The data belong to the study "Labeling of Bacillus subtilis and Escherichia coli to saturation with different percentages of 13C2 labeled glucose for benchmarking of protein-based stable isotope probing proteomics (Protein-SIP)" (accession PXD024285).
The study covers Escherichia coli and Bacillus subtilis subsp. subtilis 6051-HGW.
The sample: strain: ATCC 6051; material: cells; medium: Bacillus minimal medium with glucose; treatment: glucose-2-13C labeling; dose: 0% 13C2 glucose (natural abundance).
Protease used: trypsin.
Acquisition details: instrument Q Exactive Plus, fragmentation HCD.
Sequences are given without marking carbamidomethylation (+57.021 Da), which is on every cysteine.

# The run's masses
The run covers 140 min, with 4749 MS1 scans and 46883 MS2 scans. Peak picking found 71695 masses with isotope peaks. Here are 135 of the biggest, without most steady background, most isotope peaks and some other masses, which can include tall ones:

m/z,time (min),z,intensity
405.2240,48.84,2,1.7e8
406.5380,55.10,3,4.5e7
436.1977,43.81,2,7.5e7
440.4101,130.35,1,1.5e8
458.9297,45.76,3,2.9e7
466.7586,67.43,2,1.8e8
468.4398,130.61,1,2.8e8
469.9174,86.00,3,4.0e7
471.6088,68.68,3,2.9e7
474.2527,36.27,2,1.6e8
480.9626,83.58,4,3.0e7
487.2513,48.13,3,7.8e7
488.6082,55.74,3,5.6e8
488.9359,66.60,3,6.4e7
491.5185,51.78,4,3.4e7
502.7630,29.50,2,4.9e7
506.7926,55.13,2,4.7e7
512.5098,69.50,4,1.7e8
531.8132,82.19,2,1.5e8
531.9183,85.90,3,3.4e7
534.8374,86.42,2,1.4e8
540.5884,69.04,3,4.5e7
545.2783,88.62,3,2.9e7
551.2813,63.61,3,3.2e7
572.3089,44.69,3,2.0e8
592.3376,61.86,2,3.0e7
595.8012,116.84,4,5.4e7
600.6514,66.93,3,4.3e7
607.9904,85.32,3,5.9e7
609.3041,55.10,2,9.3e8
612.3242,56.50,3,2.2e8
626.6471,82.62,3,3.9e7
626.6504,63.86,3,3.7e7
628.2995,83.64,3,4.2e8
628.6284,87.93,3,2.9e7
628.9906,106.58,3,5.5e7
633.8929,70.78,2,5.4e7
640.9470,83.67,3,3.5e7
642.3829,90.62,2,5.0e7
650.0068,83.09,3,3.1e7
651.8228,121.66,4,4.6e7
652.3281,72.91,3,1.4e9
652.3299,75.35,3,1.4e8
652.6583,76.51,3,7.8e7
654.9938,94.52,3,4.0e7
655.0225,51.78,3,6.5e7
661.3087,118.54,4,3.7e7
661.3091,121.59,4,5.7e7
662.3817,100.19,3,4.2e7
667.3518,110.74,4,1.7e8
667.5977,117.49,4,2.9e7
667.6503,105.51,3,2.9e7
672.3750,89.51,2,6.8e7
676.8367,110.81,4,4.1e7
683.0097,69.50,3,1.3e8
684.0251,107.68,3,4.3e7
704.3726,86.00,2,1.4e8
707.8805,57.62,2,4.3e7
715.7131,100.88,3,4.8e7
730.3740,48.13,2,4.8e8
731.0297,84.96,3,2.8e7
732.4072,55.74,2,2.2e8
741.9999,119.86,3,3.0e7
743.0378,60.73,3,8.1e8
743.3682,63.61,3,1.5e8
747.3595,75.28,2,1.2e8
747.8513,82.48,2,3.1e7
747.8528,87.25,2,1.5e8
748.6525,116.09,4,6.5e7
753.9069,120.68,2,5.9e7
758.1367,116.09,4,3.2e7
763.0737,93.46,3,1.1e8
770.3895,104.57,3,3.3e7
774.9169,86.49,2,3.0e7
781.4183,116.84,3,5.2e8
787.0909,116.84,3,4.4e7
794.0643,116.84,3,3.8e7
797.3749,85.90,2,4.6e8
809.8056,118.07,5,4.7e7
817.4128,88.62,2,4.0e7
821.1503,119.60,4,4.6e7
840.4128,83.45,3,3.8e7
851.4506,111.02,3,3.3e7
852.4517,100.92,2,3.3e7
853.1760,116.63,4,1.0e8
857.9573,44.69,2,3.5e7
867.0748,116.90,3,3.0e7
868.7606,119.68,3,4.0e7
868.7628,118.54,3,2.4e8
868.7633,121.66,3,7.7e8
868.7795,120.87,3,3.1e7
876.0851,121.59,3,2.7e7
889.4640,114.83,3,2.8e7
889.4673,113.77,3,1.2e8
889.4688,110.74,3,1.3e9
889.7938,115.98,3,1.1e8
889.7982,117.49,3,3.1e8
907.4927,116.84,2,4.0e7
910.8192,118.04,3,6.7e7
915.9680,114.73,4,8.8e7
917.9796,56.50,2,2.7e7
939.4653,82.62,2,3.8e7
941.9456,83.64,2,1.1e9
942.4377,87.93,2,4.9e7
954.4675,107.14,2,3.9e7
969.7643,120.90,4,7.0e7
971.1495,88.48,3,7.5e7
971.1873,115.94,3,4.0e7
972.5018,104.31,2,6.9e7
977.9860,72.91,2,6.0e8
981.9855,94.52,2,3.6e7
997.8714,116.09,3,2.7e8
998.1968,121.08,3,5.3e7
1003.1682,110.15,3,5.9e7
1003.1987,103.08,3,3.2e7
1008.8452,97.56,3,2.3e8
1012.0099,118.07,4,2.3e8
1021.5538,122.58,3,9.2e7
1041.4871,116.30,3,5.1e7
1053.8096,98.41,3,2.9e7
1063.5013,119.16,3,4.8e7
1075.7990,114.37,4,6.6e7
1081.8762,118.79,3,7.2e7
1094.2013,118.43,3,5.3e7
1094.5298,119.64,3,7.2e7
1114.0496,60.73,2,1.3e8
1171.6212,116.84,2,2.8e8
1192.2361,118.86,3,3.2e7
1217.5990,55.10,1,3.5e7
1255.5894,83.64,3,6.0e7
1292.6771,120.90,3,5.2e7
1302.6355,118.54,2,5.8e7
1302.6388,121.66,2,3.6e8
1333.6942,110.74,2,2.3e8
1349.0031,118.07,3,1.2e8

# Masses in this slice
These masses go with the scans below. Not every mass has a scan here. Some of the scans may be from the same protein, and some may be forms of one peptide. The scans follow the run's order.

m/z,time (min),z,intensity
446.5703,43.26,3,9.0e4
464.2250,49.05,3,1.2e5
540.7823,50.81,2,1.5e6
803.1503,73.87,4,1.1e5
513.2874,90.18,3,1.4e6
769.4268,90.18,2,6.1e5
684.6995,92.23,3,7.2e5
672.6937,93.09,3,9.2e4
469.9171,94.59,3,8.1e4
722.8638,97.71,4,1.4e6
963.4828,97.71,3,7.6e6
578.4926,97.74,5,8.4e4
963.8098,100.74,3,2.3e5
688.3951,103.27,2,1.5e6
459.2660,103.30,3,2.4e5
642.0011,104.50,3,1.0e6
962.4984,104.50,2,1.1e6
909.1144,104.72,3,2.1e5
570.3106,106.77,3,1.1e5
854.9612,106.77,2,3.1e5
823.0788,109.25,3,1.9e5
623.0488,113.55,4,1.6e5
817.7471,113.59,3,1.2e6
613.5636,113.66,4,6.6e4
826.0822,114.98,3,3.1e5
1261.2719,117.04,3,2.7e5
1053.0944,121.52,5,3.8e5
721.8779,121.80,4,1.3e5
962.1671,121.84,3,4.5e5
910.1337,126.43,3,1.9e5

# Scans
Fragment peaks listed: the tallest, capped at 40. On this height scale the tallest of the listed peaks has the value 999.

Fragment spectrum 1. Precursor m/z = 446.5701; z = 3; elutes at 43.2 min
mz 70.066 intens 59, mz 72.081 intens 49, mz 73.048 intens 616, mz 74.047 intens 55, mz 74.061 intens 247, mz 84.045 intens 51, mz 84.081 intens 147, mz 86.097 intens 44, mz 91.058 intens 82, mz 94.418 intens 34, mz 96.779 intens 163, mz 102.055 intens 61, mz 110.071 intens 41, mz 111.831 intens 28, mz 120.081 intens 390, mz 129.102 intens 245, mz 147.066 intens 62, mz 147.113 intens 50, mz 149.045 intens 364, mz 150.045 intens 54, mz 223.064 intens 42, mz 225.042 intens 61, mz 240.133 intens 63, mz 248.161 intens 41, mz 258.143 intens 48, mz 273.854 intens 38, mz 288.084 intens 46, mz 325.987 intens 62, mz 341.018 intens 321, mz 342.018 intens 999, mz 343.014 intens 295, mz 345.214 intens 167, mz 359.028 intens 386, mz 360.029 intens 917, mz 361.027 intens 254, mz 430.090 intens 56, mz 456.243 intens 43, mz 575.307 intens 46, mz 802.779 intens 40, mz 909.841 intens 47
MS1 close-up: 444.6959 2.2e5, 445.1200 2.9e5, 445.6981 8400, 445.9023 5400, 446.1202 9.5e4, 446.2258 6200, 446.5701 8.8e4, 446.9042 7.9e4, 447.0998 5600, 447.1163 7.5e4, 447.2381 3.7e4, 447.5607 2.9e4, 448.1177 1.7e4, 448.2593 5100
ID: EKGVTFTTEPTK
Estimated probability: 0.70
Close rivals: other (0.30)
Labelled peaks: 70.066 (immonium P), 72.081 (immonium V), 74.061 (y1++), 84.045 (immonium E-H2O), 84.081 (immonium K-NH3), 102.055 (a1), 120.081 (immonium F), 129.102 (y1-H2O), 147.113 (y1), 240.133 (b2-H2O), 248.161 (y2), 258.143 (b2), 345.214 (y3), 456.243 (y4-H2O), 575.307 (y5)

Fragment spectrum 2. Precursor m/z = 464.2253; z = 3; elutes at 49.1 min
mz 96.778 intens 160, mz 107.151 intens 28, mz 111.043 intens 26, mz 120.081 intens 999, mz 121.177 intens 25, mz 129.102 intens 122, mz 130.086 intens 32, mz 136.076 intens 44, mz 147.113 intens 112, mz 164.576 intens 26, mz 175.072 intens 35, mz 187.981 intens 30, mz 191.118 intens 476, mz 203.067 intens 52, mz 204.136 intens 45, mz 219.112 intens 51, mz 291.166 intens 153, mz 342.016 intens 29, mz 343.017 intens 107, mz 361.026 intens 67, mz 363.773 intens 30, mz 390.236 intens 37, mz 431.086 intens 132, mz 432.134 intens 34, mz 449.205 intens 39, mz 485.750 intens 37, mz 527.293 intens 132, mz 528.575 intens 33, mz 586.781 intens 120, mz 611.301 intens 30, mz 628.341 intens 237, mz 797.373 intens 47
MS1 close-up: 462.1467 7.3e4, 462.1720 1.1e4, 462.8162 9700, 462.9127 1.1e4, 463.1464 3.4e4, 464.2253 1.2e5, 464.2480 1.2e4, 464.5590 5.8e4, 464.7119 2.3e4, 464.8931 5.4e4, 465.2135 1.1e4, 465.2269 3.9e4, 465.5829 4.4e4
ID: AFSDDNITHVSGK
Estimated probability: 0.99
Labelled peaks: 120.081 (immonium F), 129.102 (y1-H2O), 130.086 (y1-NH3), 147.113 (y1), 175.072 (int(SD-CO)), 191.118 (a2), 203.067 (int(SD)), 204.136 (y2), 219.112 (b2), 291.166 (y3), 390.236 (y4), 432.134 (int(SDDN)), 485.750 (y9++), 527.293 (y5), 586.781 (y11++), 628.341 (y6)

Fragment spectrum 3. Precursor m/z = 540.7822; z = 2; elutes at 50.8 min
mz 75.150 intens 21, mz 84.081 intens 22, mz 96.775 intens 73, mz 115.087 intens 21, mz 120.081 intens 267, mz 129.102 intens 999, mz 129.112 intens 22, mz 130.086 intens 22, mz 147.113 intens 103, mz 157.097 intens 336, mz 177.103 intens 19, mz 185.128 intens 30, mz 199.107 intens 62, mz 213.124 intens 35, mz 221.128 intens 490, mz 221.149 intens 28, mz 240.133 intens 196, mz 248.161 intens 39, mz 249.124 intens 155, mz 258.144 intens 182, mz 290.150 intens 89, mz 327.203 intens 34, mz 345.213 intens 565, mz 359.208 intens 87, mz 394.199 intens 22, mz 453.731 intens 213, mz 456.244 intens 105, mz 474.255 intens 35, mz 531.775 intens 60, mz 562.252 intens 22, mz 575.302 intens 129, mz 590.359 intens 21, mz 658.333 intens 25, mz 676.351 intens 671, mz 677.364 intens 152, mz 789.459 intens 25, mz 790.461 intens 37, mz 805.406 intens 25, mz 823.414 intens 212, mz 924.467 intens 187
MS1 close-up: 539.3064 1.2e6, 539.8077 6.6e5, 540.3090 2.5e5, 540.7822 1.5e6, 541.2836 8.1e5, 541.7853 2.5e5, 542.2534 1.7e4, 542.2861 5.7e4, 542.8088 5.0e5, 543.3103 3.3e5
ID: GVTFTTEPTK
Estimated probability: 0.99
Labelled peaks: 84.081 (immonium K-NH3), 120.081 (immonium F), 129.102 (a2), 130.086 (y1-NH3), 147.113 (y1), 157.097 (b2), 199.107 (int(PT)), 221.128 (int(TF-CO)), 240.133 (b3-H2O), 248.161 (y2), 249.124 (int(TF)), 258.144 (b3), 327.203 (y3-H2O), 345.213 (y3), 453.731 (y8-H2O++), 456.244 (y4-H2O), 474.255 (y4), 531.775 (p-H2O++), 575.302 (y5), 676.351 (y6), 805.406 (y7-H2O), 823.414 (y7), 924.467 (y8)

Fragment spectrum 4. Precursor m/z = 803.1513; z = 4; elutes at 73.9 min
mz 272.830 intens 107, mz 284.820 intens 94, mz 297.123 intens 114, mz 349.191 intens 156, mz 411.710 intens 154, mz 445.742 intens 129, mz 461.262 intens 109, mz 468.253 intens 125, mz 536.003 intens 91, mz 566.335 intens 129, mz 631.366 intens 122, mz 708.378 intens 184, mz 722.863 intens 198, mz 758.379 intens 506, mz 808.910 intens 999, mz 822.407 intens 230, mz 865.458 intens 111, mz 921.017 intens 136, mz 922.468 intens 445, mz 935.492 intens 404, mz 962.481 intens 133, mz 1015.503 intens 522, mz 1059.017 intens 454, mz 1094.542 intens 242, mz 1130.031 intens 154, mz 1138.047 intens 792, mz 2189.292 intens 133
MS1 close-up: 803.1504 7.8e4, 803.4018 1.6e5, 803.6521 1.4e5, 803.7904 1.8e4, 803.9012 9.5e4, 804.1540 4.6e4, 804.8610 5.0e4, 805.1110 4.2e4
ID: NDIKLSYTHIAFTIEDHEFEEMSAKLK
Estimated probability: 0.60
Close rivals: other (0.40)
Labelled peaks: 468.253 (b8++), 566.335 (b5-H2O), 865.458 (b15-NH3++), 922.468 (b16-H2O++), 935.492 (b8), 1138.047 (b19++)

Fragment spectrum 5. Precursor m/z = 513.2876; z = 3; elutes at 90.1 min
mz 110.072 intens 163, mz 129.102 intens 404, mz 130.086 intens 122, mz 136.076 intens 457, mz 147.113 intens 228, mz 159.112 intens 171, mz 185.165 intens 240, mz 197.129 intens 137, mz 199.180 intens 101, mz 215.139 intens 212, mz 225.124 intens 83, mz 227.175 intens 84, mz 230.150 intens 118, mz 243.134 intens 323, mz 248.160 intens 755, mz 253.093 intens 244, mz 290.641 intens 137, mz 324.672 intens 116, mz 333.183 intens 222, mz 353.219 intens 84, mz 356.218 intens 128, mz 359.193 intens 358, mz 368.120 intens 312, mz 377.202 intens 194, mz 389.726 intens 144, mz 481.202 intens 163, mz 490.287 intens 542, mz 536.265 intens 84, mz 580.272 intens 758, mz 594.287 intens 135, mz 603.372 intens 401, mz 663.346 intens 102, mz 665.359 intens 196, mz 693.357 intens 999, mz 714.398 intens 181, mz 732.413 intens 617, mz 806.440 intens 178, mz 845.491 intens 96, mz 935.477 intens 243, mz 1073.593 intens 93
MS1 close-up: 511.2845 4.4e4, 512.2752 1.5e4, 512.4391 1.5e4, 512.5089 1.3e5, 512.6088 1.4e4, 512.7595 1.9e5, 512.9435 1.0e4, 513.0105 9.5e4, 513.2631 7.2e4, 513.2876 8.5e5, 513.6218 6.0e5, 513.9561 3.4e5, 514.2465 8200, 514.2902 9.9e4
ID: LVDHDIIEILETK
Estimated probability: 0.99
Labelled peaks: 110.072 (immonium H), 129.102 (y1-H2O), 130.086 (y1-NH3), 147.113 (y1), 185.165 (a2), 199.180 (int(II-CO)), 215.139 (int(IE-CO)), 225.124 (int(IE-H2O)), 227.175 (int(II)), 230.150 (y2-H2O), 243.134 (int(IE)), 248.160 (y2), 253.093 (int(DH)), 290.641 (b5++), 356.218 (int(IIE)), 359.193 (y3-H2O), 368.120 (int(DHD)), 377.202 (y3), 481.202 (int(DHDI)), 490.287 (y4), 580.272 (b5), 603.372 (y5), 663.346 (y11++), 665.359 (a6), 693.357 (b6), 714.398 (y6-H2O), 732.413 (y6), 806.440 (b7), 845.491 (y7), 935.477 (b8)

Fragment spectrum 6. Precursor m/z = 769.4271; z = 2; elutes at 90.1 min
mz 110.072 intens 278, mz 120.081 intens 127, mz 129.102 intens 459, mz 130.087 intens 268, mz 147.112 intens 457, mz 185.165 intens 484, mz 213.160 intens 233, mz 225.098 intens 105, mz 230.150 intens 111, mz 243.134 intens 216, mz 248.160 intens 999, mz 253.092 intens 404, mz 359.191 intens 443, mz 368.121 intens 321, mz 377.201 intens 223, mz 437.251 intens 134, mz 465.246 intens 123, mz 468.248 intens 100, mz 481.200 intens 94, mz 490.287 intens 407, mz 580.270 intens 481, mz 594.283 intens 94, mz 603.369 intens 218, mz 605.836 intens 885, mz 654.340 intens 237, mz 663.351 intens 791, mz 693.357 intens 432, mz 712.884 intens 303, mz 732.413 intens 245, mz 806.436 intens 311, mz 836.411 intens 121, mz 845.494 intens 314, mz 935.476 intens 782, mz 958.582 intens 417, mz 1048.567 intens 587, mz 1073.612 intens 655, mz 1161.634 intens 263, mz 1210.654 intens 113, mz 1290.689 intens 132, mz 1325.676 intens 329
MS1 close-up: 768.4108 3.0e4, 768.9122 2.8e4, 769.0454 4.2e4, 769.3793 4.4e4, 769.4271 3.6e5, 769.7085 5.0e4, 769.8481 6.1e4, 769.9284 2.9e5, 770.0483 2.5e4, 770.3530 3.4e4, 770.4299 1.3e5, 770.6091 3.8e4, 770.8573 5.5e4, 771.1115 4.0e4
The same neutral mass as scan 5, at another charge and at about the same time. The peaks in common include scan 5's y1, y2, y3, y4, y5, y6, y7 and y11++.
ID: LVDHDIIEILETK
Estimated probability: 0.99
Labelled peaks: 110.072 (immonium H), 129.102 (y1-H2O), 130.087 (y1-NH3), 147.112 (y1), 185.165 (a2), 213.160 (b2), 225.098 (int(DH-CO)), 230.150 (y2-H2O), 243.134 (int(IE)), 248.160 (y2), 253.092 (int(DH)), 359.191 (y3-H2O), 368.121 (int(DHD)), 377.201 (y3), 437.251 (a4), 465.246 (b4), 468.248 (b8++), 481.200 (int(DHDI)), 490.287 (y4), 580.270 (b5), 603.369 (y5), 605.836 (y10++), 654.340 (y11-H2O++), 663.351 (y11++), 693.357 (b6), 712.884 (y12++), 732.413 (y6), 806.436 (b7), 845.494 (y7), 935.476 (b8), 958.582 (y8), 1048.567 (b9), 1073.612 (y9), 1161.634 (b10), 1210.654 (y10), 1290.689 (b11), 1325.676 (y11)

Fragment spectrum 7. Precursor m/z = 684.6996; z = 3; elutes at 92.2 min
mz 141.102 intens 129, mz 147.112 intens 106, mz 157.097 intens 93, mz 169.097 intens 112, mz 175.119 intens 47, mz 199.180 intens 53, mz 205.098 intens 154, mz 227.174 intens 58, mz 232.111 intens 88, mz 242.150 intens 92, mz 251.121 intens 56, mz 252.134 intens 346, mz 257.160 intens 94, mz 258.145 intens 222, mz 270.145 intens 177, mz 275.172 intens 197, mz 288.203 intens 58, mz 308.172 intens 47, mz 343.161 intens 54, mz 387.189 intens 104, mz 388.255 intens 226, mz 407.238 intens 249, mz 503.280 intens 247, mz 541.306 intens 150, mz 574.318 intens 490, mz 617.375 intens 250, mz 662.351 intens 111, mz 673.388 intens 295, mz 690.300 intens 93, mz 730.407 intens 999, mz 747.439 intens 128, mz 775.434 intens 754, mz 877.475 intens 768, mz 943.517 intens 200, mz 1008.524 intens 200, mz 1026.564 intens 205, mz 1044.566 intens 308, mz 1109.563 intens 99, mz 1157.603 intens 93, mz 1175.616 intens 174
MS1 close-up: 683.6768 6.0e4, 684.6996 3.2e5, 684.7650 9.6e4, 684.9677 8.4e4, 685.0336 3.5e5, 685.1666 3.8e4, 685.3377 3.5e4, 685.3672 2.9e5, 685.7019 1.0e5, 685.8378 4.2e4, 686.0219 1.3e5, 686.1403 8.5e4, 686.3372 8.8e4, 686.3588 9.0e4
ID: KIFSEGLPATMFGVADIQK
Estimated probability: 0.99
Labelled peaks: 141.102 (int(PA-CO)), 147.112 (y1), 157.097 (int(GV)), 169.097 (int(PA)), 205.098 (int(FG)), 242.150 (int(IQ)), 252.134 (int(PAT-H2O)), 257.160 (y2-H2O), 258.145 (y2-NH3), 270.145 (int(PAT)), 275.172 (y2), 343.161 (int(GVAD)), 387.189 (int(SEGL)), 388.255 (y3), 503.280 (y4), 574.318 (y5), 662.351 (b6), 673.388 (y6), 730.407 (y7), 747.439 (a7), 775.434 (b7), 877.475 (y8), 943.517 (b9), 1008.524 (y9), 1026.564 (b10-H2O), 1044.566 (b10), 1109.563 (y10), 1157.603 (b11-H2O), 1175.616 (b11)

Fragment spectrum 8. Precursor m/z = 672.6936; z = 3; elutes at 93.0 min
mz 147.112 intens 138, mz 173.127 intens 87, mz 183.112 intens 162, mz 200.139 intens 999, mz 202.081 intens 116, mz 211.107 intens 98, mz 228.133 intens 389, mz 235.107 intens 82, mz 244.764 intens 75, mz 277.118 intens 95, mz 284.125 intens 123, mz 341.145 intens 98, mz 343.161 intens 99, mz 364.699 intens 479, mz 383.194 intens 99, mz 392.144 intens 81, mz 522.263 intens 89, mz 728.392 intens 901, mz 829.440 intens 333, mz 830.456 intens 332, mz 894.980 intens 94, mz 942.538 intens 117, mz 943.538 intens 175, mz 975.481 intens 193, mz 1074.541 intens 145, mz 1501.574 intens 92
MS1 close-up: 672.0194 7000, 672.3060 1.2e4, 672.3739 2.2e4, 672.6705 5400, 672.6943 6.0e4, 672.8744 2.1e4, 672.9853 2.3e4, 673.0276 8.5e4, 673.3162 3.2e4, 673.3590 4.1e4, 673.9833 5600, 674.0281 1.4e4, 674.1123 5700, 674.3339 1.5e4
ID: NLDFELKDVLTPENIQK
Estimated probability: 0.90
Labelled peaks: 147.112 (y1), 200.139 (a2), 211.107 (b2-NH3), 228.133 (b2), 277.118 (int(FE)), 341.145 (int(PEN)), 343.161 (b3), 364.699 (y6++), 392.144 (int(DFE)), 728.392 (y6), 829.440 (y7), 894.980 (y15++), 942.538 (y8), 975.481 (b8), 1074.541 (b9)

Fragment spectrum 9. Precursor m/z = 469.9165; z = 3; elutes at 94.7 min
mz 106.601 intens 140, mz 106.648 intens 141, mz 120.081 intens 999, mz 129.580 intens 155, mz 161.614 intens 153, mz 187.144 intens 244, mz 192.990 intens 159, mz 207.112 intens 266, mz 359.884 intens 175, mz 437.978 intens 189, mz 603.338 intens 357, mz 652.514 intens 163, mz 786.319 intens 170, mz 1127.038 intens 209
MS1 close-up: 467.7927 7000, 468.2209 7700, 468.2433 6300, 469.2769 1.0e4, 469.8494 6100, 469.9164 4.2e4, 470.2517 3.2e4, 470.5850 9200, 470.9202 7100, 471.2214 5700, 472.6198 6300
ID: no peptide assigned

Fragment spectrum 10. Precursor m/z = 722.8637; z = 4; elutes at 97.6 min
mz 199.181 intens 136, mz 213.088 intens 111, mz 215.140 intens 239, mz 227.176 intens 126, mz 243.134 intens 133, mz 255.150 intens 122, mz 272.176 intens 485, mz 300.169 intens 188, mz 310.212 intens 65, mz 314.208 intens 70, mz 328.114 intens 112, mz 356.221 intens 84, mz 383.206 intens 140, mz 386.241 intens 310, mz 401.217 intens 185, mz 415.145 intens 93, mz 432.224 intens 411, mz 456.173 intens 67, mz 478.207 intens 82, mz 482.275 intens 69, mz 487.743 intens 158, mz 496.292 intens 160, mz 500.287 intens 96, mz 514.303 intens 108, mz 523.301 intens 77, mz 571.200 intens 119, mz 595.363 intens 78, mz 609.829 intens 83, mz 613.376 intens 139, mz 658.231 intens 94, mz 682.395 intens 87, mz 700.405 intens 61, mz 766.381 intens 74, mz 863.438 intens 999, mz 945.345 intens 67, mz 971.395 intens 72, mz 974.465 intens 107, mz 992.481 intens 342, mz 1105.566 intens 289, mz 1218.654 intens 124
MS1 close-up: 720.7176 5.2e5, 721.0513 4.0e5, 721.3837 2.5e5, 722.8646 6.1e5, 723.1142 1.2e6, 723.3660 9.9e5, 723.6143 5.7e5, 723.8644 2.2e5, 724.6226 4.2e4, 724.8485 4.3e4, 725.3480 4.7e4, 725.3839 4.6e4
ID: WITLVSPDDQDGTELLLEPNEHPAAK
Estimated probability: 0.90
Labelled peaks: 199.181 (int(LL-CO)), 213.088 (int(PD)), 215.140 (int(IT)), 227.176 (int(LL)), 243.134 (int(EL)), 272.176 (a2), 300.169 (b2), 314.208 (int(TLV)), 328.114 (int(PDD)), 356.221 (int(ELL)), 383.206 (b3-H2O), 386.241 (y4), 401.217 (b3), 415.145 (int(SPDD)), 432.224 (y8++), 456.173 (int(PDDQ)), 478.207 (int(PNEH)), 487.743 (y9-H2O++), 496.292 (b4-H2O), 514.303 (b4), 523.301 (y5), 571.200 (int(PDDQD)), 595.363 (b5-H2O), 609.829 (y11++), 613.376 (b5), 682.395 (b6-H2O), 700.405 (b6), 766.381 (y7), 863.438 (y8), 974.465 (y9-H2O), 992.481 (y9), 1105.566 (y10), 1218.654 (y11)

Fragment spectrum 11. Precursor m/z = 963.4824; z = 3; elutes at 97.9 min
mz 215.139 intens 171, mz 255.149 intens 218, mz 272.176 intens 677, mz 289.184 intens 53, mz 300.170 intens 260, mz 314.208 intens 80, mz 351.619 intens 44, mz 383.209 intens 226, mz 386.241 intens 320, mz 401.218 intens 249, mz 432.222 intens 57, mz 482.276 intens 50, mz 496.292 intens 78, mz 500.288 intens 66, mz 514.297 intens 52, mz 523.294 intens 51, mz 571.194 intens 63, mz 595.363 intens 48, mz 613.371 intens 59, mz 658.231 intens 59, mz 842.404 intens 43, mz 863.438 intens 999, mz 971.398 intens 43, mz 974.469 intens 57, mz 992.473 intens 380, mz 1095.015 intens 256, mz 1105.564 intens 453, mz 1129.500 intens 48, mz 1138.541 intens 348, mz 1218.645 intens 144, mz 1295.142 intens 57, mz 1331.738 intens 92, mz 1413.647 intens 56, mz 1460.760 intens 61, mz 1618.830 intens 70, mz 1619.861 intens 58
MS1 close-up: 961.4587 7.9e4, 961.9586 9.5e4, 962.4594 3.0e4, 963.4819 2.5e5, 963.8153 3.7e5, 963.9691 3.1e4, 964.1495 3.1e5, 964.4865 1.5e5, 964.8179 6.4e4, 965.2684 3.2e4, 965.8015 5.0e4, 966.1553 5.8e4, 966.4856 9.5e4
Same neutral mass as scan 10, in a different charge state and at about the same time. Recurring here: scan 10's b5, y4, y5, y8, y8++, y9, y10 and y11.
ID: WITLVSPDDQDGTELLLEPNEHPAAK
Estimated probability: 0.99
Labelled peaks: 215.139 (int(IT)), 272.176 (a2), 289.184 (y3), 300.170 (b2), 314.208 (int(TLV)), 383.209 (b3-H2O), 386.241 (y4), 401.218 (b3), 432.222 (y8++), 496.292 (b4-H2O), 514.297 (b4), 523.294 (y5), 595.363 (b5-H2O), 613.371 (b5), 863.438 (y8), 974.469 (y9-H2O), 992.473 (y9), 1095.015 (y20++), 1105.564 (y10), 1138.541 (y21++), 1218.645 (y11), 1295.142 (y24++), 1331.738 (y12), 1460.760 (y13), 1618.830 (y15)

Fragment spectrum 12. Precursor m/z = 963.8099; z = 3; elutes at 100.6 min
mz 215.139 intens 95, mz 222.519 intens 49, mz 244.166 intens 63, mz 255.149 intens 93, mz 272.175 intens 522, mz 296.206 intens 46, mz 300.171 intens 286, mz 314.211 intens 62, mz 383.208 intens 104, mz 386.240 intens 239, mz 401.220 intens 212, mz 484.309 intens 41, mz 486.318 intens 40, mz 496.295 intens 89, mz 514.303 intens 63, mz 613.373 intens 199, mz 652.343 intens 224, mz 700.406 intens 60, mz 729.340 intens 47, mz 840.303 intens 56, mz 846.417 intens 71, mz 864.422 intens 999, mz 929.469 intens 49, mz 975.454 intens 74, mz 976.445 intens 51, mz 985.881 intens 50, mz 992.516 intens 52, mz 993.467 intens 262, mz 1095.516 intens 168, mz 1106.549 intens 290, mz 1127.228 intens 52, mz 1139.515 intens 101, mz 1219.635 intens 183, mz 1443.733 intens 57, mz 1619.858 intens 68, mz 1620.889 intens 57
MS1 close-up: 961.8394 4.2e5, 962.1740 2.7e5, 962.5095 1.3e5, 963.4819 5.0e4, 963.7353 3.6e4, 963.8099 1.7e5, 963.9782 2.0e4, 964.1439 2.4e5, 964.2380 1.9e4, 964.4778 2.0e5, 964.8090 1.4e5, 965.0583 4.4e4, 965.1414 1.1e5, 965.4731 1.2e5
Compared with scan 10, the neutral mass is about 0.98 Da heavier. Shared peaks include scan 10's b2, b3, b4, b5, b6 and y4. Shifted by that mass: scan 10's y8 to 864.422, y9 to 993.467, y10 to 1106.549, y11 to 1219.635.
ID: WITLVSPDDQDGTELLLEPN[Deamidated]EHPAAK
Estimated probability: 0.90
Labelled peaks: 215.139 (int(IT)), 272.175 (a2), 300.171 (b2), 314.211 (int(TLV)), 383.208 (b3-H2O), 386.240 (y4), 401.220 (b3), 496.295 (b4-H2O), 514.303 (b4), 613.373 (b5), 652.343 (y6), 700.406 (b6), 846.417 (y8-H2O), 864.422 (y8), 975.454 (y9-H2O), 976.445 (y9-NH3), 993.467 (y9), 1095.516 (y20++), 1106.549 (y10), 1219.635 (y11)

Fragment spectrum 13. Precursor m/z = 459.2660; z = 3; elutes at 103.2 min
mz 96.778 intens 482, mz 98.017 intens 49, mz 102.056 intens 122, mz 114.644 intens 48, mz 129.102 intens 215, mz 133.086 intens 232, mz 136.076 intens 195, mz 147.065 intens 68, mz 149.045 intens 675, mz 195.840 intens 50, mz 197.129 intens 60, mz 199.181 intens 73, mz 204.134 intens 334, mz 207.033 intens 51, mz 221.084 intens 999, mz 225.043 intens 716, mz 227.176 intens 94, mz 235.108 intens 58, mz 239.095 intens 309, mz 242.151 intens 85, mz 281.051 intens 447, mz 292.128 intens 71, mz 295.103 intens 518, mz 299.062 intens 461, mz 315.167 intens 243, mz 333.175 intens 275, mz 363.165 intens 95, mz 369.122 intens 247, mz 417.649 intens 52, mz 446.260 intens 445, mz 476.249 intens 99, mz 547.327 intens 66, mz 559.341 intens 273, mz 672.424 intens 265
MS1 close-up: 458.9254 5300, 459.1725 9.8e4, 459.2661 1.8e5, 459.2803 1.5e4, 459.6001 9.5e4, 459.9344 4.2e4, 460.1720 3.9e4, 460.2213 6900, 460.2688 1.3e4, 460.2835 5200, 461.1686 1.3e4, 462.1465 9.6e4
ID: LGAYAVELLLEGK
Estimated probability: 0.99
Labelled peaks: 102.056 (immonium E), 129.102 (y1-H2O), 136.076 (immonium Y), 204.134 (y2), 242.151 (b3), 292.128 (int(GAY)), 315.167 (y3-H2O), 333.175 (y3), 363.165 (int(GAYA)), 446.260 (y4), 476.249 (b5), 559.341 (y5), 672.424 (y6)

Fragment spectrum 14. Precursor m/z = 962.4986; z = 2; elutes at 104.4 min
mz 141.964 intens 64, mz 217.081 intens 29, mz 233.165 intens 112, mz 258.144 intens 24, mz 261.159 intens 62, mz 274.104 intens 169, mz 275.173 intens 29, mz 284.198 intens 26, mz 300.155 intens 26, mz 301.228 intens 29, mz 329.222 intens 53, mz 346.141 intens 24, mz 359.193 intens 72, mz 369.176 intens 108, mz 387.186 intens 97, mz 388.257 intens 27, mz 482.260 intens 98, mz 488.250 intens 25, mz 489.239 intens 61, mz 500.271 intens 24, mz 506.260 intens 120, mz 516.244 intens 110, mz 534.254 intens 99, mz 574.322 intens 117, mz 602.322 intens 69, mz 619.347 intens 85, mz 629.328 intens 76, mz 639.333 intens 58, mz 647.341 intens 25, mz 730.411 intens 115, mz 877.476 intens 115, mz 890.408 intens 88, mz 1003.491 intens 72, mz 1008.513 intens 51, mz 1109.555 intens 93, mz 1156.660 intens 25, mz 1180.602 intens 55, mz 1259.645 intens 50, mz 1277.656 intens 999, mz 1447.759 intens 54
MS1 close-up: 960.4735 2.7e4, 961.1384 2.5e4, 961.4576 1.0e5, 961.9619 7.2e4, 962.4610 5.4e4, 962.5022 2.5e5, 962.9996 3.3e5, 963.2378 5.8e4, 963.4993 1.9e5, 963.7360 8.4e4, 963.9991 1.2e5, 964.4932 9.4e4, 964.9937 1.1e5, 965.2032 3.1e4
Against scan 7, this peptide measures about 128.09 Da lighter. Shared peaks include that scan's y2, y3, y5, y7, y8, y9 and y10. Shifted by that mass: that scan's b6 to 534.254 (b5 here), b7 to 647.341 (b6 here).
ID: IFSEGLPATMFGVADIQK
Estimated probability: 0.99
Labelled peaks: 217.081 (int(SE)), 233.165 (a2), 258.144 (y2-NH3), 261.159 (b2), 274.104 (int(SEG)), 275.173 (y2), 300.155 (int(EGL)), 387.186 (int(SEGL)), 388.257 (y3), 506.260 (a5), 516.244 (b5-H2O), 534.254 (b5), 574.322 (y5), 619.347 (a6), 629.328 (b6-H2O), 639.333 (y12++), 647.341 (b6), 730.411 (y7), 877.476 (y8), 1008.513 (y9), 1109.555 (y10), 1180.602 (y11), 1259.645 (y12-H2O), 1277.656 (y12), 1447.759 (y14)

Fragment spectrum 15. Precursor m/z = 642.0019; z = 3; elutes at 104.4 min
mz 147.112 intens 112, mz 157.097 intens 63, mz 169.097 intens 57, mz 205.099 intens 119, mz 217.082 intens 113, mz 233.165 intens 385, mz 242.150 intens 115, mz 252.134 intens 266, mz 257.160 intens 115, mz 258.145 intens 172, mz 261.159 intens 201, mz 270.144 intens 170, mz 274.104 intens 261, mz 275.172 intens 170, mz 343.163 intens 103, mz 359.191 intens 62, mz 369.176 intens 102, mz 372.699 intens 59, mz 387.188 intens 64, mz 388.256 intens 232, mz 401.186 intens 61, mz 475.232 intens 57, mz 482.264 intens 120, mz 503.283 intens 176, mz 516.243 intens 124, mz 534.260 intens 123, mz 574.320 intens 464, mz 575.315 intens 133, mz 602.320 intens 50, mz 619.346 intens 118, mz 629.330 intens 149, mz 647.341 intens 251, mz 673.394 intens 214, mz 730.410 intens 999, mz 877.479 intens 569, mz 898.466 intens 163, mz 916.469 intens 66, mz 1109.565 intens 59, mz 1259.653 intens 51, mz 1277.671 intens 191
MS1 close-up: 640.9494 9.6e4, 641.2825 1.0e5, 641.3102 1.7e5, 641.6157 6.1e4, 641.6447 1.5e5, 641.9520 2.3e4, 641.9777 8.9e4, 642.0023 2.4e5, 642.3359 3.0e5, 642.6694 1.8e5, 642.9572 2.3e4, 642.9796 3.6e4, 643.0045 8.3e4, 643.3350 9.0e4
Same neutral mass as scan 14, in a different charge state and at about the same time. The peaks in common include scan 14's b5, b6, y2, y3, y5, y7, y8 and y10.
ID: IFSEGLPATMFGVADIQK
Estimated probability: 0.99
Labelled peaks: 147.112 (y1), 157.097 (int(GV)), 169.097 (int(PA)), 205.099 (int(FG)), 217.082 (int(SE)), 233.165 (a2), 242.150 (int(IQ)), 252.134 (int(PAT-H2O)), 257.160 (y2-H2O), 258.145 (y2-NH3), 261.159 (b2), 270.144 (int(PAT)), 274.104 (int(SEG)), 275.172 (y2), 343.163 (int(GVAD)), 387.188 (int(SEGL)), 388.256 (y3), 401.186 (int(PATM)), 503.283 (y4), 516.243 (b5-H2O), 534.260 (b5), 574.320 (y5), 619.346 (a6), 629.330 (b6-H2O), 647.341 (b6), 673.394 (y6), 730.410 (y7), 877.479 (y8), 898.466 (b9-H2O), 1109.565 (y10), 1259.653 (y12-H2O)

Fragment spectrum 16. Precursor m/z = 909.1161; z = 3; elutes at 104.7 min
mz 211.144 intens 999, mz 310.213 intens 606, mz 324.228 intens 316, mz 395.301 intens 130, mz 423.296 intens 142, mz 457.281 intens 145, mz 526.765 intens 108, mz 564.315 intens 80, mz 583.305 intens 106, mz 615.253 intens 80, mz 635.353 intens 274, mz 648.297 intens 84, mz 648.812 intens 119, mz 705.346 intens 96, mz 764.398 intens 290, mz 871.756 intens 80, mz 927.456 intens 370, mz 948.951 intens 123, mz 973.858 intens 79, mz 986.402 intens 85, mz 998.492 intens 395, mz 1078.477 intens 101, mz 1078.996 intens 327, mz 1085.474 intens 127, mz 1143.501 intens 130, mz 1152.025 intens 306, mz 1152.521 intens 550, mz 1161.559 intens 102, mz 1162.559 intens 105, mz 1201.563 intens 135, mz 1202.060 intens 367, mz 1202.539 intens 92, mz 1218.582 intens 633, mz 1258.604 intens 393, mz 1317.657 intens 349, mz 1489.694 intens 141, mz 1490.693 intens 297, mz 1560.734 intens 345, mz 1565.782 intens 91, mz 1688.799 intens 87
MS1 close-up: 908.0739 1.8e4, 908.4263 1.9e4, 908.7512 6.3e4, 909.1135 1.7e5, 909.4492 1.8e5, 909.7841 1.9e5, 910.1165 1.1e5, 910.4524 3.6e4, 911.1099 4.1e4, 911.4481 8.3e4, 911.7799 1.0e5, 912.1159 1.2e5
ID: IPLVFGSDAHQAGDVGYAYEAFLER
Estimated probability: 0.99
Labelled peaks: 211.144 (b2), 310.213 (int(PLV)), 324.228 (b3), 395.301 (a4), 423.296 (b4), 457.281 (int(PLVF)), 564.315 (y4), 583.305 (b11++), 635.353 (y5), 764.398 (y6), 927.456 (y7), 948.951 (y17++), 998.492 (y8), 1078.477 (y20++), 1143.501 (y21-NH3++), 1152.025 (y21++), 1152.521 (y21++ M+1), 1161.559 (y9), 1162.559 (y9 M+1), 1201.563 (y22++), 1202.060 (y22++ M+1), 1218.582 (y10), 1317.657 (y11), 1489.694 (y13), 1560.734 (y14), 1688.799 (y15)

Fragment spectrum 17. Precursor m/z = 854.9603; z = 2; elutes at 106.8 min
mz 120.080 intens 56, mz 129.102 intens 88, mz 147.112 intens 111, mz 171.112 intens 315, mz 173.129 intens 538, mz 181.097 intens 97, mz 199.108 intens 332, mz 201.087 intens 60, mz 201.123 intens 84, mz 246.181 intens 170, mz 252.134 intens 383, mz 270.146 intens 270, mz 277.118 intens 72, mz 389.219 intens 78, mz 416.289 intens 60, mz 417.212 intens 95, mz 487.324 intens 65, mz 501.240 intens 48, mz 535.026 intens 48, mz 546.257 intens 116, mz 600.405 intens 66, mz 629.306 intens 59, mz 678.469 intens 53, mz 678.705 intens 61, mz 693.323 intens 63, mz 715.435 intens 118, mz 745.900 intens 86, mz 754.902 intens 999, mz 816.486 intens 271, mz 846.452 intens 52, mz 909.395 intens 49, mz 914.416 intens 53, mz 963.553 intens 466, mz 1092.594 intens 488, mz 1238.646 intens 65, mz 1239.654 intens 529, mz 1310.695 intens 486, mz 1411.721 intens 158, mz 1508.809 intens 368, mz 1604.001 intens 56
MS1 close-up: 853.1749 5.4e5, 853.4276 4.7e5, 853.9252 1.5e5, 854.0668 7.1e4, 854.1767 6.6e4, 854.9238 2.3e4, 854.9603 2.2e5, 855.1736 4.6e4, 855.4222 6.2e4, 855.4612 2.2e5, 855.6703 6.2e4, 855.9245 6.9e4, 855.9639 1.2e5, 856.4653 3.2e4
ID: TVPTAFEFTDIAGIVK
Estimated probability: 0.99
Labelled peaks: 120.080 (immonium F), 129.102 (y1-H2O), 147.112 (y1), 171.112 (int(GI)), 173.129 (a2), 181.097 (int(PT-H2O)), 199.108 (int(PT)), 201.123 (b2), 246.181 (y2), 252.134 (int(PTA-H2O)), 270.146 (int(PTA)), 277.118 (int(FE)), 416.289 (y4), 417.212 (int(PTAF)), 487.324 (y5), 546.257 (int(PTAFE)), 600.405 (y6), 693.323 (int(PTAFEF)), 715.435 (y7), 745.900 (y14-H2O++), 754.902 (y14++), 816.486 (y8), 846.452 (p-NH3++), 963.553 (y9), 1092.594 (y10), 1239.654 (y11), 1310.695 (y12), 1508.809 (y14)

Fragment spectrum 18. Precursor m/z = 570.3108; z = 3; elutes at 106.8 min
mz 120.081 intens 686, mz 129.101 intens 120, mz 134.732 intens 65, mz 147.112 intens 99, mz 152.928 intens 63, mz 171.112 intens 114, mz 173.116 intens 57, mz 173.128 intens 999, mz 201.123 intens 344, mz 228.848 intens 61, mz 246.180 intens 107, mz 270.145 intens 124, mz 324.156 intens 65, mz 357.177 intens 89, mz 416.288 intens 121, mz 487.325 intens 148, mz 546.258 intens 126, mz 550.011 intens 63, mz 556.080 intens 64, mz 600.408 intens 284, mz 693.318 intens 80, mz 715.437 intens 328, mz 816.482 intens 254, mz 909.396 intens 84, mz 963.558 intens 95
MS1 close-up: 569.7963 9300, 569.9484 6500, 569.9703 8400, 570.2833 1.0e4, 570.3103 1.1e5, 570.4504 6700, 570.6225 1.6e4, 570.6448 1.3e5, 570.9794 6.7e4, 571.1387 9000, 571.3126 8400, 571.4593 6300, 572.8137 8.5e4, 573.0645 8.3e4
Same neutral mass as scan 17, in a different charge state and at about the same time. The peaks in common include that scan's y1, y2, y4, y5, y6, y7, y8 and y9.
ID: TVPTAFEFTDIAGIVK
Estimated probability: 0.99
Labelled peaks: 120.081 (immonium F), 129.101 (y1-H2O), 147.112 (y1), 171.112 (int(GI)), 173.128 (a2), 201.123 (b2), 246.180 (y2), 270.145 (int(PTA)), 357.177 (int(DIAG)), 416.288 (y4), 487.325 (y5), 546.258 (int(PTAFE)), 600.408 (y6), 715.437 (y7), 816.482 (y8), 963.558 (y9)

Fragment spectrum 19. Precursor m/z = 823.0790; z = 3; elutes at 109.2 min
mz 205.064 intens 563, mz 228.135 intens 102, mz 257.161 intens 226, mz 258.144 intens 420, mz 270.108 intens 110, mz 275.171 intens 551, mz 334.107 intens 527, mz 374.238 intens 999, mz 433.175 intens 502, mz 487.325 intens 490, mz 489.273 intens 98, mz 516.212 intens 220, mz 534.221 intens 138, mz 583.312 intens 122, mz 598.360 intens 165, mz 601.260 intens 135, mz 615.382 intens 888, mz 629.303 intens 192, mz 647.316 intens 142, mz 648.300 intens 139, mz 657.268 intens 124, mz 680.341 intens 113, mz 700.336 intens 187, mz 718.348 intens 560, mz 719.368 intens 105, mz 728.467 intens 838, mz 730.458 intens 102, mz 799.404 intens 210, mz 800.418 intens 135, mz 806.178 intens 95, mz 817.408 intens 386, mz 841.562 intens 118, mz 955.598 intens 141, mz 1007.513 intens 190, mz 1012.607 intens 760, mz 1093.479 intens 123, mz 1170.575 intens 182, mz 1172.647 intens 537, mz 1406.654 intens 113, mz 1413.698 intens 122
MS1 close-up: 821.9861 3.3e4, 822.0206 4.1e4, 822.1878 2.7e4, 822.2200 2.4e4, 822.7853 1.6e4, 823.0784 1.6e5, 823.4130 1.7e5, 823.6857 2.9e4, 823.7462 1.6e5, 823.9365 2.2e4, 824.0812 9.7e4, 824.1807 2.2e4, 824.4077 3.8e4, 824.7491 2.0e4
ID: M[Oxidation]GEVTIAVFDDTCGNLIQIVQK
Estimated probability: 0.99
Labelled peaks: 205.064 (b2), 228.135 (int(NL)), 257.161 (y2-H2O), 258.144 (y2-NH3), 270.108 (b3-CH4SO), 275.171 (y2), 334.107 (b3), 374.238 (y3), 433.175 (b4), 487.325 (y4), 516.212 (b5-H2O), 534.221 (b5), 583.312 (b6-CH4SO), 598.360 (y5-NH3), 615.382 (y5), 629.303 (b6-H2O), 647.316 (b6), 700.336 (b7-H2O), 718.348 (b7), 728.467 (y6), 799.404 (b8-H2O), 817.408 (b8), 841.562 (y7), 955.598 (y8), 1012.607 (y9), 1172.647 (y10)

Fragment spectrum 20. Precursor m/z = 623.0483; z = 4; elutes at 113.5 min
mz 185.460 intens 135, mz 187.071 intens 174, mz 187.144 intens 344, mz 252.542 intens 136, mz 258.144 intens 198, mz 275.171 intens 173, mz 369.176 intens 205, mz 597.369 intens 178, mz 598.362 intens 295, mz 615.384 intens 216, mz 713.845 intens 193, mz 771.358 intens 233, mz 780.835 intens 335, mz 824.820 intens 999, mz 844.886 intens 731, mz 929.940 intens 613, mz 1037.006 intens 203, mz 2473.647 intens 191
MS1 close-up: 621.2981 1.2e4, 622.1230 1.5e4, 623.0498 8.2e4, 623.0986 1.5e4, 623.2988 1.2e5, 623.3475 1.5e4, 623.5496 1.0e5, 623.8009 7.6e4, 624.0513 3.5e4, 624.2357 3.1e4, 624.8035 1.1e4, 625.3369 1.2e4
ID: MGEVTIAVFDDTCGNLIQIVQK, carrying a calcium ion in place of two protons (+37.947 Da) at an undetermined site
Estimated probability: 0.40
Close rivals: other (0.60)
Labelled peaks: 187.071 (int(GE)), 258.144 (y2-NH3), 275.171 (y2), 598.362 (y5-NH3), 615.384 (y5), 713.845 (y12++), 771.358 (y13++), 844.886 (y14++), 929.940 (y16++), 1037.006 (y18++)

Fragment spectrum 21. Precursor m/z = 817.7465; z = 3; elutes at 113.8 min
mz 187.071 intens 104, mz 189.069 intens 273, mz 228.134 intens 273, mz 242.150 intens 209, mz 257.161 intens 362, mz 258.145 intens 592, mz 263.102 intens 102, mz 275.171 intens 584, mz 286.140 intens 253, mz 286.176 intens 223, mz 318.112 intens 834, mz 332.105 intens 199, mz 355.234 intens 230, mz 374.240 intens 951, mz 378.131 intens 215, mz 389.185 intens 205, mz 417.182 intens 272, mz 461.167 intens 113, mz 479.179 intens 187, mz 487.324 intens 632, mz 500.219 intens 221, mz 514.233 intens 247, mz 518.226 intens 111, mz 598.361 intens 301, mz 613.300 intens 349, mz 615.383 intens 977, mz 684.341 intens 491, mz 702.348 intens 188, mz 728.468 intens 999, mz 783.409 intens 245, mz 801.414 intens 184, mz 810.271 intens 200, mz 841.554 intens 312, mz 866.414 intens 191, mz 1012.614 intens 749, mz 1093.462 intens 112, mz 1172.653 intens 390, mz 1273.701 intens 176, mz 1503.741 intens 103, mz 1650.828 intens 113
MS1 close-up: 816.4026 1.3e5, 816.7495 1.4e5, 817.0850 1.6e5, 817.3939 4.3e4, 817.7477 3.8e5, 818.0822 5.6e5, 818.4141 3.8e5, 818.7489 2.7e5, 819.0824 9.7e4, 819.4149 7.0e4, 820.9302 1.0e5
Against scan 19, the neutral mass is about 16.00 Da lighter. Shared peaks include scan 19's y2, y3, y4, y5, y6, y7, y9 and y10. Shifted by that mass: scan 19's b2 to 189.069, b3 to 318.112, b4 to 417.182, b5 to 518.226, b7 to 702.348.
ID: MGEVTIAVFDDTCGNLIQIVQK
Estimated probability: 0.99
Labelled peaks: 187.071 (int(GE)), 189.069 (b2), 228.134 (int(NL)), 242.150 (int(IQ)), 257.161 (y2-H2O), 258.145 (y2-NH3), 263.102 (int(FD)), 275.171 (y2), 286.140 (int(GEV)), 286.176 (int(TIA)), 318.112 (b3), 332.105 (int(CGN)), 355.234 (int(LIQ)), 374.240 (y3), 378.131 (int(FDD)), 389.185 (a4), 417.182 (b4), 479.179 (int(FDDT)), 487.324 (y4), 500.219 (b5-H2O), 518.226 (b5), 598.361 (y5-NH3), 613.300 (b6-H2O), 615.383 (y5), 684.341 (b7-H2O), 702.348 (b7), 728.468 (y6), 783.409 (b8-H2O), 801.414 (b8), 841.554 (y7), 1012.614 (y9), 1172.653 (y10), 1273.701 (y11), 1503.741 (y13), 1650.828 (y14)

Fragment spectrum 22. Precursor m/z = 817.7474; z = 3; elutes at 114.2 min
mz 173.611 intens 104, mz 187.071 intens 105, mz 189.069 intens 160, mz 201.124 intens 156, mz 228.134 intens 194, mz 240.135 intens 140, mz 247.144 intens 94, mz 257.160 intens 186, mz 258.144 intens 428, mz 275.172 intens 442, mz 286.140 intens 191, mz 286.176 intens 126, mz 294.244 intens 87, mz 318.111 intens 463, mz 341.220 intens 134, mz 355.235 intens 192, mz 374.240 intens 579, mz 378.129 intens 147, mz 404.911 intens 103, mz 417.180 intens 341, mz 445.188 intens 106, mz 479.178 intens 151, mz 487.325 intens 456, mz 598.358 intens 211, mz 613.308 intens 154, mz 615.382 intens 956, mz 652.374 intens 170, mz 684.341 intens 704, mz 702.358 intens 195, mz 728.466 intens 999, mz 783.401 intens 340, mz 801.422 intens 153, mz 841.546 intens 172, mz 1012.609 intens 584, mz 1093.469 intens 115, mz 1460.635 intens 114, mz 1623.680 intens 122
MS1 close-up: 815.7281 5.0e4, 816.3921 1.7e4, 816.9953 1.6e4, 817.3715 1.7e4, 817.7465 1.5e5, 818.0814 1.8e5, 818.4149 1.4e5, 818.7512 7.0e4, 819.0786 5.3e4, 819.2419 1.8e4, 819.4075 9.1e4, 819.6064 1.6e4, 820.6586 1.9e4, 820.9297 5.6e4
Same precursor as scan 21 and at about the same time. Shared peaks include scan 21's b8, y2, y3, y4, y5, y6, y7 and y9.
ID: MGEVTIAVFDDTCGNLIQIVQK
Estimated probability: 0.99
Labelled peaks: 187.071 (int(GE)), 189.069 (b2), 201.124 (int(VT)), 228.134 (int(NL)), 247.144 (int(VF)), 257.160 (y2-H2O), 258.144 (y2-NH3), 275.172 (y2), 286.140 (int(GEV)), 286.176 (int(TIA)), 318.111 (b3), 341.220 (int(NLI)), 355.235 (int(LIQ)), 374.240 (y3), 378.129 (int(FDD)), 417.180 (b4), 445.188 (int(CGNL)), 479.178 (int(FDDT)), 487.325 (y4), 598.358 (y5-NH3), 613.308 (b6-H2O), 615.382 (y5), 684.341 (b7-H2O), 702.358 (b7), 728.466 (y6), 783.401 (b8-H2O), 801.422 (b8), 841.546 (y7), 1012.609 (y9)

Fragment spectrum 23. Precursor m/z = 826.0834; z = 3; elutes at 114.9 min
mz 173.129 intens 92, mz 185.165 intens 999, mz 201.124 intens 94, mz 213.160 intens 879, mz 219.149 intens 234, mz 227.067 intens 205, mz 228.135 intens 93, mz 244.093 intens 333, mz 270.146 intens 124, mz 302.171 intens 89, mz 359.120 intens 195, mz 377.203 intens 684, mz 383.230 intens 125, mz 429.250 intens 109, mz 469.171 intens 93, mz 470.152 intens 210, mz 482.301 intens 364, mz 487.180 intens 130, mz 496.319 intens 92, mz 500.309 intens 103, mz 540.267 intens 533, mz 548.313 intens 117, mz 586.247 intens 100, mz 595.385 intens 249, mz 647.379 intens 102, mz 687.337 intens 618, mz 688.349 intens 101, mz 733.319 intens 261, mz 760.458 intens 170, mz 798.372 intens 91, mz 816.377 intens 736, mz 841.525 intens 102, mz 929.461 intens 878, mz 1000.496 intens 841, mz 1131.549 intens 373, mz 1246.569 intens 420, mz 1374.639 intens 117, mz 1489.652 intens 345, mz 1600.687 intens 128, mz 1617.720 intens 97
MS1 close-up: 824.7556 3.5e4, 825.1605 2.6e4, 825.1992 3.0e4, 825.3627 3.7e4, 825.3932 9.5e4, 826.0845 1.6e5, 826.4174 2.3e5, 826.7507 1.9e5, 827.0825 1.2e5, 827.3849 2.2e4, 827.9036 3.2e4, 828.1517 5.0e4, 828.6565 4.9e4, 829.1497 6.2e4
ID: IVVTSIFVQDQDMALEFYTEK
Estimated probability: 0.99
Labelled peaks: 173.129 (int(VT-CO)), 185.165 (a2), 201.124 (int(VT)), 213.160 (b2), 228.135 (int(VQ)), 244.093 (int(QD)), 302.171 (int(TSI)), 359.120 (int(DQD)), 377.203 (y3), 482.301 (b5-H2O), 487.180 (int(QDQD)), 500.309 (b5), 540.267 (y4), 595.385 (b6-H2O), 687.337 (y5), 760.458 (b7), 798.372 (y6-H2O), 816.377 (y6), 841.525 (b8-H2O), 929.461 (y7), 1000.496 (y8), 1131.549 (y9), 1246.569 (y10), 1374.639 (y11), 1489.652 (y12), 1600.687 (y13-NH3), 1617.720 (y13)

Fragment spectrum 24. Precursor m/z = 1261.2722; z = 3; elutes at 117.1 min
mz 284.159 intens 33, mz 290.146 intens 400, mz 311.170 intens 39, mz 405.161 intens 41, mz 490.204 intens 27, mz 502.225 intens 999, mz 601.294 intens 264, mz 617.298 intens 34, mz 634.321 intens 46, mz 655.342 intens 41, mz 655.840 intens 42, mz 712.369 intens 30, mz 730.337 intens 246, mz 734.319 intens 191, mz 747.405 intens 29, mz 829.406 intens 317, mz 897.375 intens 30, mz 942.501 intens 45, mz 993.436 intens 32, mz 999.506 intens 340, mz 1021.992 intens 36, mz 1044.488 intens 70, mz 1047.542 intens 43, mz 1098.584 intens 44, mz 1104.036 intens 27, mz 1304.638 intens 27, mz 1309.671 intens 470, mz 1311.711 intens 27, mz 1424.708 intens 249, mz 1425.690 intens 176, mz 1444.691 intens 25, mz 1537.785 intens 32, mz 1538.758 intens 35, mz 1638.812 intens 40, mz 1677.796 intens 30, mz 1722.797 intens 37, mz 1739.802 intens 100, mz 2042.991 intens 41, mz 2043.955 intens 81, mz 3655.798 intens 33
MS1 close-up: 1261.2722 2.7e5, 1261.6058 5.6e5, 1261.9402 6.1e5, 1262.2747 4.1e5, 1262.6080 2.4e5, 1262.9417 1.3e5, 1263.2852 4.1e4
ID: STLFNAITQAGAESANYPFCTIDPNVGIVEVPDDR
Estimated probability: 0.99
Labelled peaks: 284.159 (b3-H2O), 290.146 (y2), 311.170 (int(PNV)), 405.161 (int(PFC)), 502.225 (y4), 601.294 (y5), 617.298 (b6-NH3), 634.321 (b6), 655.342 (y12++), 655.840 (y12++ M+1), 730.337 (y6), 734.319 (int(PFCTID)), 747.405 (b7), 829.406 (y7), 942.501 (y8), 999.506 (y9), 1021.992 (y18++), 1047.542 (b10), 1098.584 (y10), 1304.638 (b13), 1309.671 (y12), 1424.708 (y13), 1444.691 (b15-H2O), 1537.785 (y14), 1638.812 (y15), 1722.797 (b17-NH3), 1739.802 (b17), 2042.991 (y18)

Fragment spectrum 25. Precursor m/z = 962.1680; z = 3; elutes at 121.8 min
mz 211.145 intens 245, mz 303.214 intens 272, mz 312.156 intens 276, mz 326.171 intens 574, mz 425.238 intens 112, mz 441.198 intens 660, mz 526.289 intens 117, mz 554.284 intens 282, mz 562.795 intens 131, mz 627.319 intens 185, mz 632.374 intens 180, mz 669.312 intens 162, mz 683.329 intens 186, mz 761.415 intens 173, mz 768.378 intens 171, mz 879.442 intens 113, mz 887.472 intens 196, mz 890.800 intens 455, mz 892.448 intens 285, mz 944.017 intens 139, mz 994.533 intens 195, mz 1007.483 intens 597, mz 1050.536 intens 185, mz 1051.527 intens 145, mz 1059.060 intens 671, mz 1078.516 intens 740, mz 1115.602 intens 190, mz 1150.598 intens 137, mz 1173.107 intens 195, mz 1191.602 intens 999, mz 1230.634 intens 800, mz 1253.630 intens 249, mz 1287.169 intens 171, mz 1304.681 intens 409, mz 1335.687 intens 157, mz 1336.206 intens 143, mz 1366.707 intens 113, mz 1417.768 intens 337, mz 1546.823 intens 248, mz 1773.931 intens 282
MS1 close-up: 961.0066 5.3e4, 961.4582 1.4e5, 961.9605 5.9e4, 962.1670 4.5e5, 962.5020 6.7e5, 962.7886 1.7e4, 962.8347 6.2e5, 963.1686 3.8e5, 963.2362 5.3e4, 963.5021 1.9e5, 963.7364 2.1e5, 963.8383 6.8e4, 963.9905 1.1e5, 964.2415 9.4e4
ID: VDPIDDIETINLELILADMETVEKR
Estimated probability: 0.99
Labelled peaks: 211.145 (int(PI)), 303.214 (y2), 312.156 (b3), 326.171 (int(DPI)), 425.238 (b4), 441.198 (int(DPID)), 554.284 (int(PIDDI)), 632.374 (y5), 761.415 (y6), 768.378 (b7), 887.472 (y15++), 890.800 (y23+++), 892.448 (y7), 944.017 (y16++), 994.533 (y17++), 1007.483 (y8), 1050.536 (y18-NH3++), 1059.060 (y18++), 1078.516 (y9), 1115.602 (y19++), 1173.107 (y20++), 1191.602 (y10), 1230.634 (y21++), 1287.169 (y22++), 1304.681 (y11), 1335.687 (y23++), 1417.768 (y12), 1546.823 (y13), 1773.931 (y15)

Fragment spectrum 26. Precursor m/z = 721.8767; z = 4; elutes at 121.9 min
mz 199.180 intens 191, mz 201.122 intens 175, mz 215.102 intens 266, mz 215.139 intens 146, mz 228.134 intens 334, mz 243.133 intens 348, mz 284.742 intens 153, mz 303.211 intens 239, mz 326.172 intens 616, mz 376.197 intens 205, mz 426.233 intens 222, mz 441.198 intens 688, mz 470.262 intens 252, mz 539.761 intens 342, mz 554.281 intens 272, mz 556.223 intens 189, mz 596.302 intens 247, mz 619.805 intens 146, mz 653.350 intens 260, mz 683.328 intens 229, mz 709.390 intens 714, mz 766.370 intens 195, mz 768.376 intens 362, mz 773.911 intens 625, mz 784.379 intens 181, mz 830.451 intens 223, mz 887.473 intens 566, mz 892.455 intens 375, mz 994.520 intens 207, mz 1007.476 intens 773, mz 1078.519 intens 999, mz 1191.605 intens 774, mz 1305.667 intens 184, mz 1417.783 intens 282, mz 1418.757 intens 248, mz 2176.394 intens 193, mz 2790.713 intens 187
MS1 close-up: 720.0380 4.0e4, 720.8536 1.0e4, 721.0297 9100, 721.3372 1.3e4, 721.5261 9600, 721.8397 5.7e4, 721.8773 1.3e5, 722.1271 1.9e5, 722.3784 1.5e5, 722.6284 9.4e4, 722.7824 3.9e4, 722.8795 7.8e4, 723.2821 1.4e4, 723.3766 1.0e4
Same neutral mass as scan 25, at another charge and at about the same time. The peaks in common include scan 25's b7, y2, y7, y8, y9, y10, y12 and y15++.
ID: VDPIDDIETINLELILADMETVEKR
Estimated probability: 0.90
Labelled peaks: 201.122 (int(TV)), 215.102 (b2), 215.139 (int(TI)), 228.134 (int(IN)), 243.133 (int(IE)), 303.211 (y2), 326.172 (int(DPI)), 441.198 (int(DPID)), 470.262 (int(INLE)), 539.761 (y9++), 554.281 (int(PIDDI)), 596.302 (y10++), 683.328 (int(PIDDIE)), 709.390 (y12++), 768.376 (b7), 773.911 (y13++), 830.451 (y14++), 887.473 (y15++), 892.455 (y7), 1007.476 (y8), 1078.519 (y9), 1191.605 (y10), 1417.783 (y12)

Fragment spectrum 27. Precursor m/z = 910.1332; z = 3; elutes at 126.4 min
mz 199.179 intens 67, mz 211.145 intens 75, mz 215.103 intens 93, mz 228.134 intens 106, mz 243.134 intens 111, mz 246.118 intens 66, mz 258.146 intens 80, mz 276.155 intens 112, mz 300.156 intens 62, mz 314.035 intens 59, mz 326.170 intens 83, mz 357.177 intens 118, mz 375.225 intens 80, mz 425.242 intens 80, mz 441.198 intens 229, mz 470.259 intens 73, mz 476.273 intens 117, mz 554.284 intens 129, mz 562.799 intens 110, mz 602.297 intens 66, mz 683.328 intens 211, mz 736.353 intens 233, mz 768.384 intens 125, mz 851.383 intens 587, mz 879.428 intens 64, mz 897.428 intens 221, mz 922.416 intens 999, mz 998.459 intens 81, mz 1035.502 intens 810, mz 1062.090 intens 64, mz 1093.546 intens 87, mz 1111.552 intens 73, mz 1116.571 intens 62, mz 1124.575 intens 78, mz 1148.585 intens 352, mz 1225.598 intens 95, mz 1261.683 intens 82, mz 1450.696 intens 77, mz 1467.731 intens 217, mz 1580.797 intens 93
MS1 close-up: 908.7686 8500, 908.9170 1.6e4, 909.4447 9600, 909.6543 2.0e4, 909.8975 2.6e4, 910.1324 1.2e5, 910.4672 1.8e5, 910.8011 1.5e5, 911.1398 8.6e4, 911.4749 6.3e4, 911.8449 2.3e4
Relative to scan 26, this peptide measures about 156.10 Da lighter. The peaks in common include that scan's b2 and b7. Shifted by that mass: that scan's y7 to 736.353 (y6 here), y8 to 851.383 (y7 here), y9 to 922.416 (y8 here), y10 to 1035.502 (y9 here), y12 to 1261.683 (y11 here).
ID: VDPIDDIETINLELILADMETVEK
Estimated probability: 0.99
Labelled peaks: 211.145 (int(PI)), 215.103 (b2), 228.134 (int(IN)), 243.134 (int(IE)), 258.146 (y2-H2O), 276.155 (y2), 300.156 (int(LAD)), 326.170 (int(DPI)), 357.177 (int(NLE)), 375.225 (y3), 425.242 (b4), 441.198 (int(DPID)), 470.259 (int(INLE)), 476.273 (y4), 554.284 (int(PIDDI)), 683.328 (int(PIDDIE)), 736.353 (y6), 768.384 (b7), 851.383 (y7), 897.428 (b8), 922.416 (y8), 998.459 (b9), 1035.502 (y9), 1093.546 (b10-H2O), 1111.552 (b10), 1148.585 (y10), 1225.598 (b11), 1261.683 (y11), 1450.696 (b13-NH3), 1467.731 (b13), 1580.797 (b14)

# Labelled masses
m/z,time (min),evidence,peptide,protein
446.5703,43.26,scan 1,EKGVTFTTEPTK (uncertain),"yurT, if the peptide is right"
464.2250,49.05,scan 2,AFSDDNITHVSGK,ychF
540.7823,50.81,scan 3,GVTFTTEPTK,yurT
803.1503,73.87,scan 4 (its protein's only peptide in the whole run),NDIKLSYTHIAFTIEDHEFEEMSAKLK (uncertain),"fosB, if the peptide is right (rests on one peptide)"
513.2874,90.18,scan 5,LVDHDIIEILETK,pfkA
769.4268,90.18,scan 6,LVDHDIIEILETK,pfkA
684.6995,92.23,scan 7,KIFSEGLPATMFGVADIQK,yurT
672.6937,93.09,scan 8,NLDFELKDVLTPENIQK,relA
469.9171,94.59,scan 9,unlabelled,-
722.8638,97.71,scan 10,WITLVSPDDQDGTELLLEPNEHPAAK,yurT
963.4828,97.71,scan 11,WITLVSPDDQDGTELLLEPNEHPAAK,yurT
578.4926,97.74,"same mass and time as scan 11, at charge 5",WITLVSPDDQDGTELLLEPNEHPAAK,yurT
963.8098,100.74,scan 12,WITLVSPDDQDGTELLLEPN[Deamidated]EHPAAK,yurT
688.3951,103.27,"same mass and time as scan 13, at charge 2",LGAYAVELLLEGK,pfkA
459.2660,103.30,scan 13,LGAYAVELLLEGK,pfkA
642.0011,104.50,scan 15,IFSEGLPATMFGVADIQK,yurT
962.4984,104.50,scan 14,IFSEGLPATMFGVADIQK,yurT
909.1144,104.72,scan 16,IPLVFGSDAHQAGDVGYAYEAFLER,hisK
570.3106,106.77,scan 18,TVPTAFEFTDIAGIVK,ychF
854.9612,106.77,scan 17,TVPTAFEFTDIAGIVK,ychF
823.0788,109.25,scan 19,M[Oxidation]GEVTIAVFDDTCGNLIQIVQK,yurT
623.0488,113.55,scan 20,"MGEVTIAVFDDTCGNLIQIVQK, carrying a calcium ion in place of two protons (+37.947 Da) at an undetermined site (only a guess)","yurT, if the peptide is right"
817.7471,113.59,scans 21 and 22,MGEVTIAVFDDTCGNLIQIVQK,yurT
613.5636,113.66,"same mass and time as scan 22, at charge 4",MGEVTIAVFDDTCGNLIQIVQK,yurT
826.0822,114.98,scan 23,IVVTSIFVQDQDMALEFYTEK,yurT
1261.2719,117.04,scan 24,STLFNAITQAGAESANYPFCTIDPNVGIVEVPDDR,ychF
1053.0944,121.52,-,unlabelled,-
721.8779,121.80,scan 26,VDPIDDIETINLELILADMETVEKR,ychF
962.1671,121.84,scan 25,VDPIDDIETINLELILADMETVEKR,ychF
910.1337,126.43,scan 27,VDPIDDIETINLELILADMETVEK,ychF

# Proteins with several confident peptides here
- Scans 2, 17, 18, 24, 25, 26 and 27: 5 peptides of Ribosome-binding ATPase YchF (ychF, P37518). These scans cover residues 16-50, 63-78 and 106-143 of its 366 residues.
- Scans 3, 7, 10, 11, 12, 14, 15, 19, 21, 22 and 23: 6 peptides of Uncharacterized protein YurT (yurT, O32161). These scans cover residues 3-23, 39-64, 69-87 and 96-127 of its 127 residues. Scans 1 and 20 may belong here too.
- Scans 5, 6 and 13: 2 peptides of ATP-dependent 6-phosphofructokinase (pfkA, O34529). These scans cover residues 267-279 and 291-303 of its 319 residues.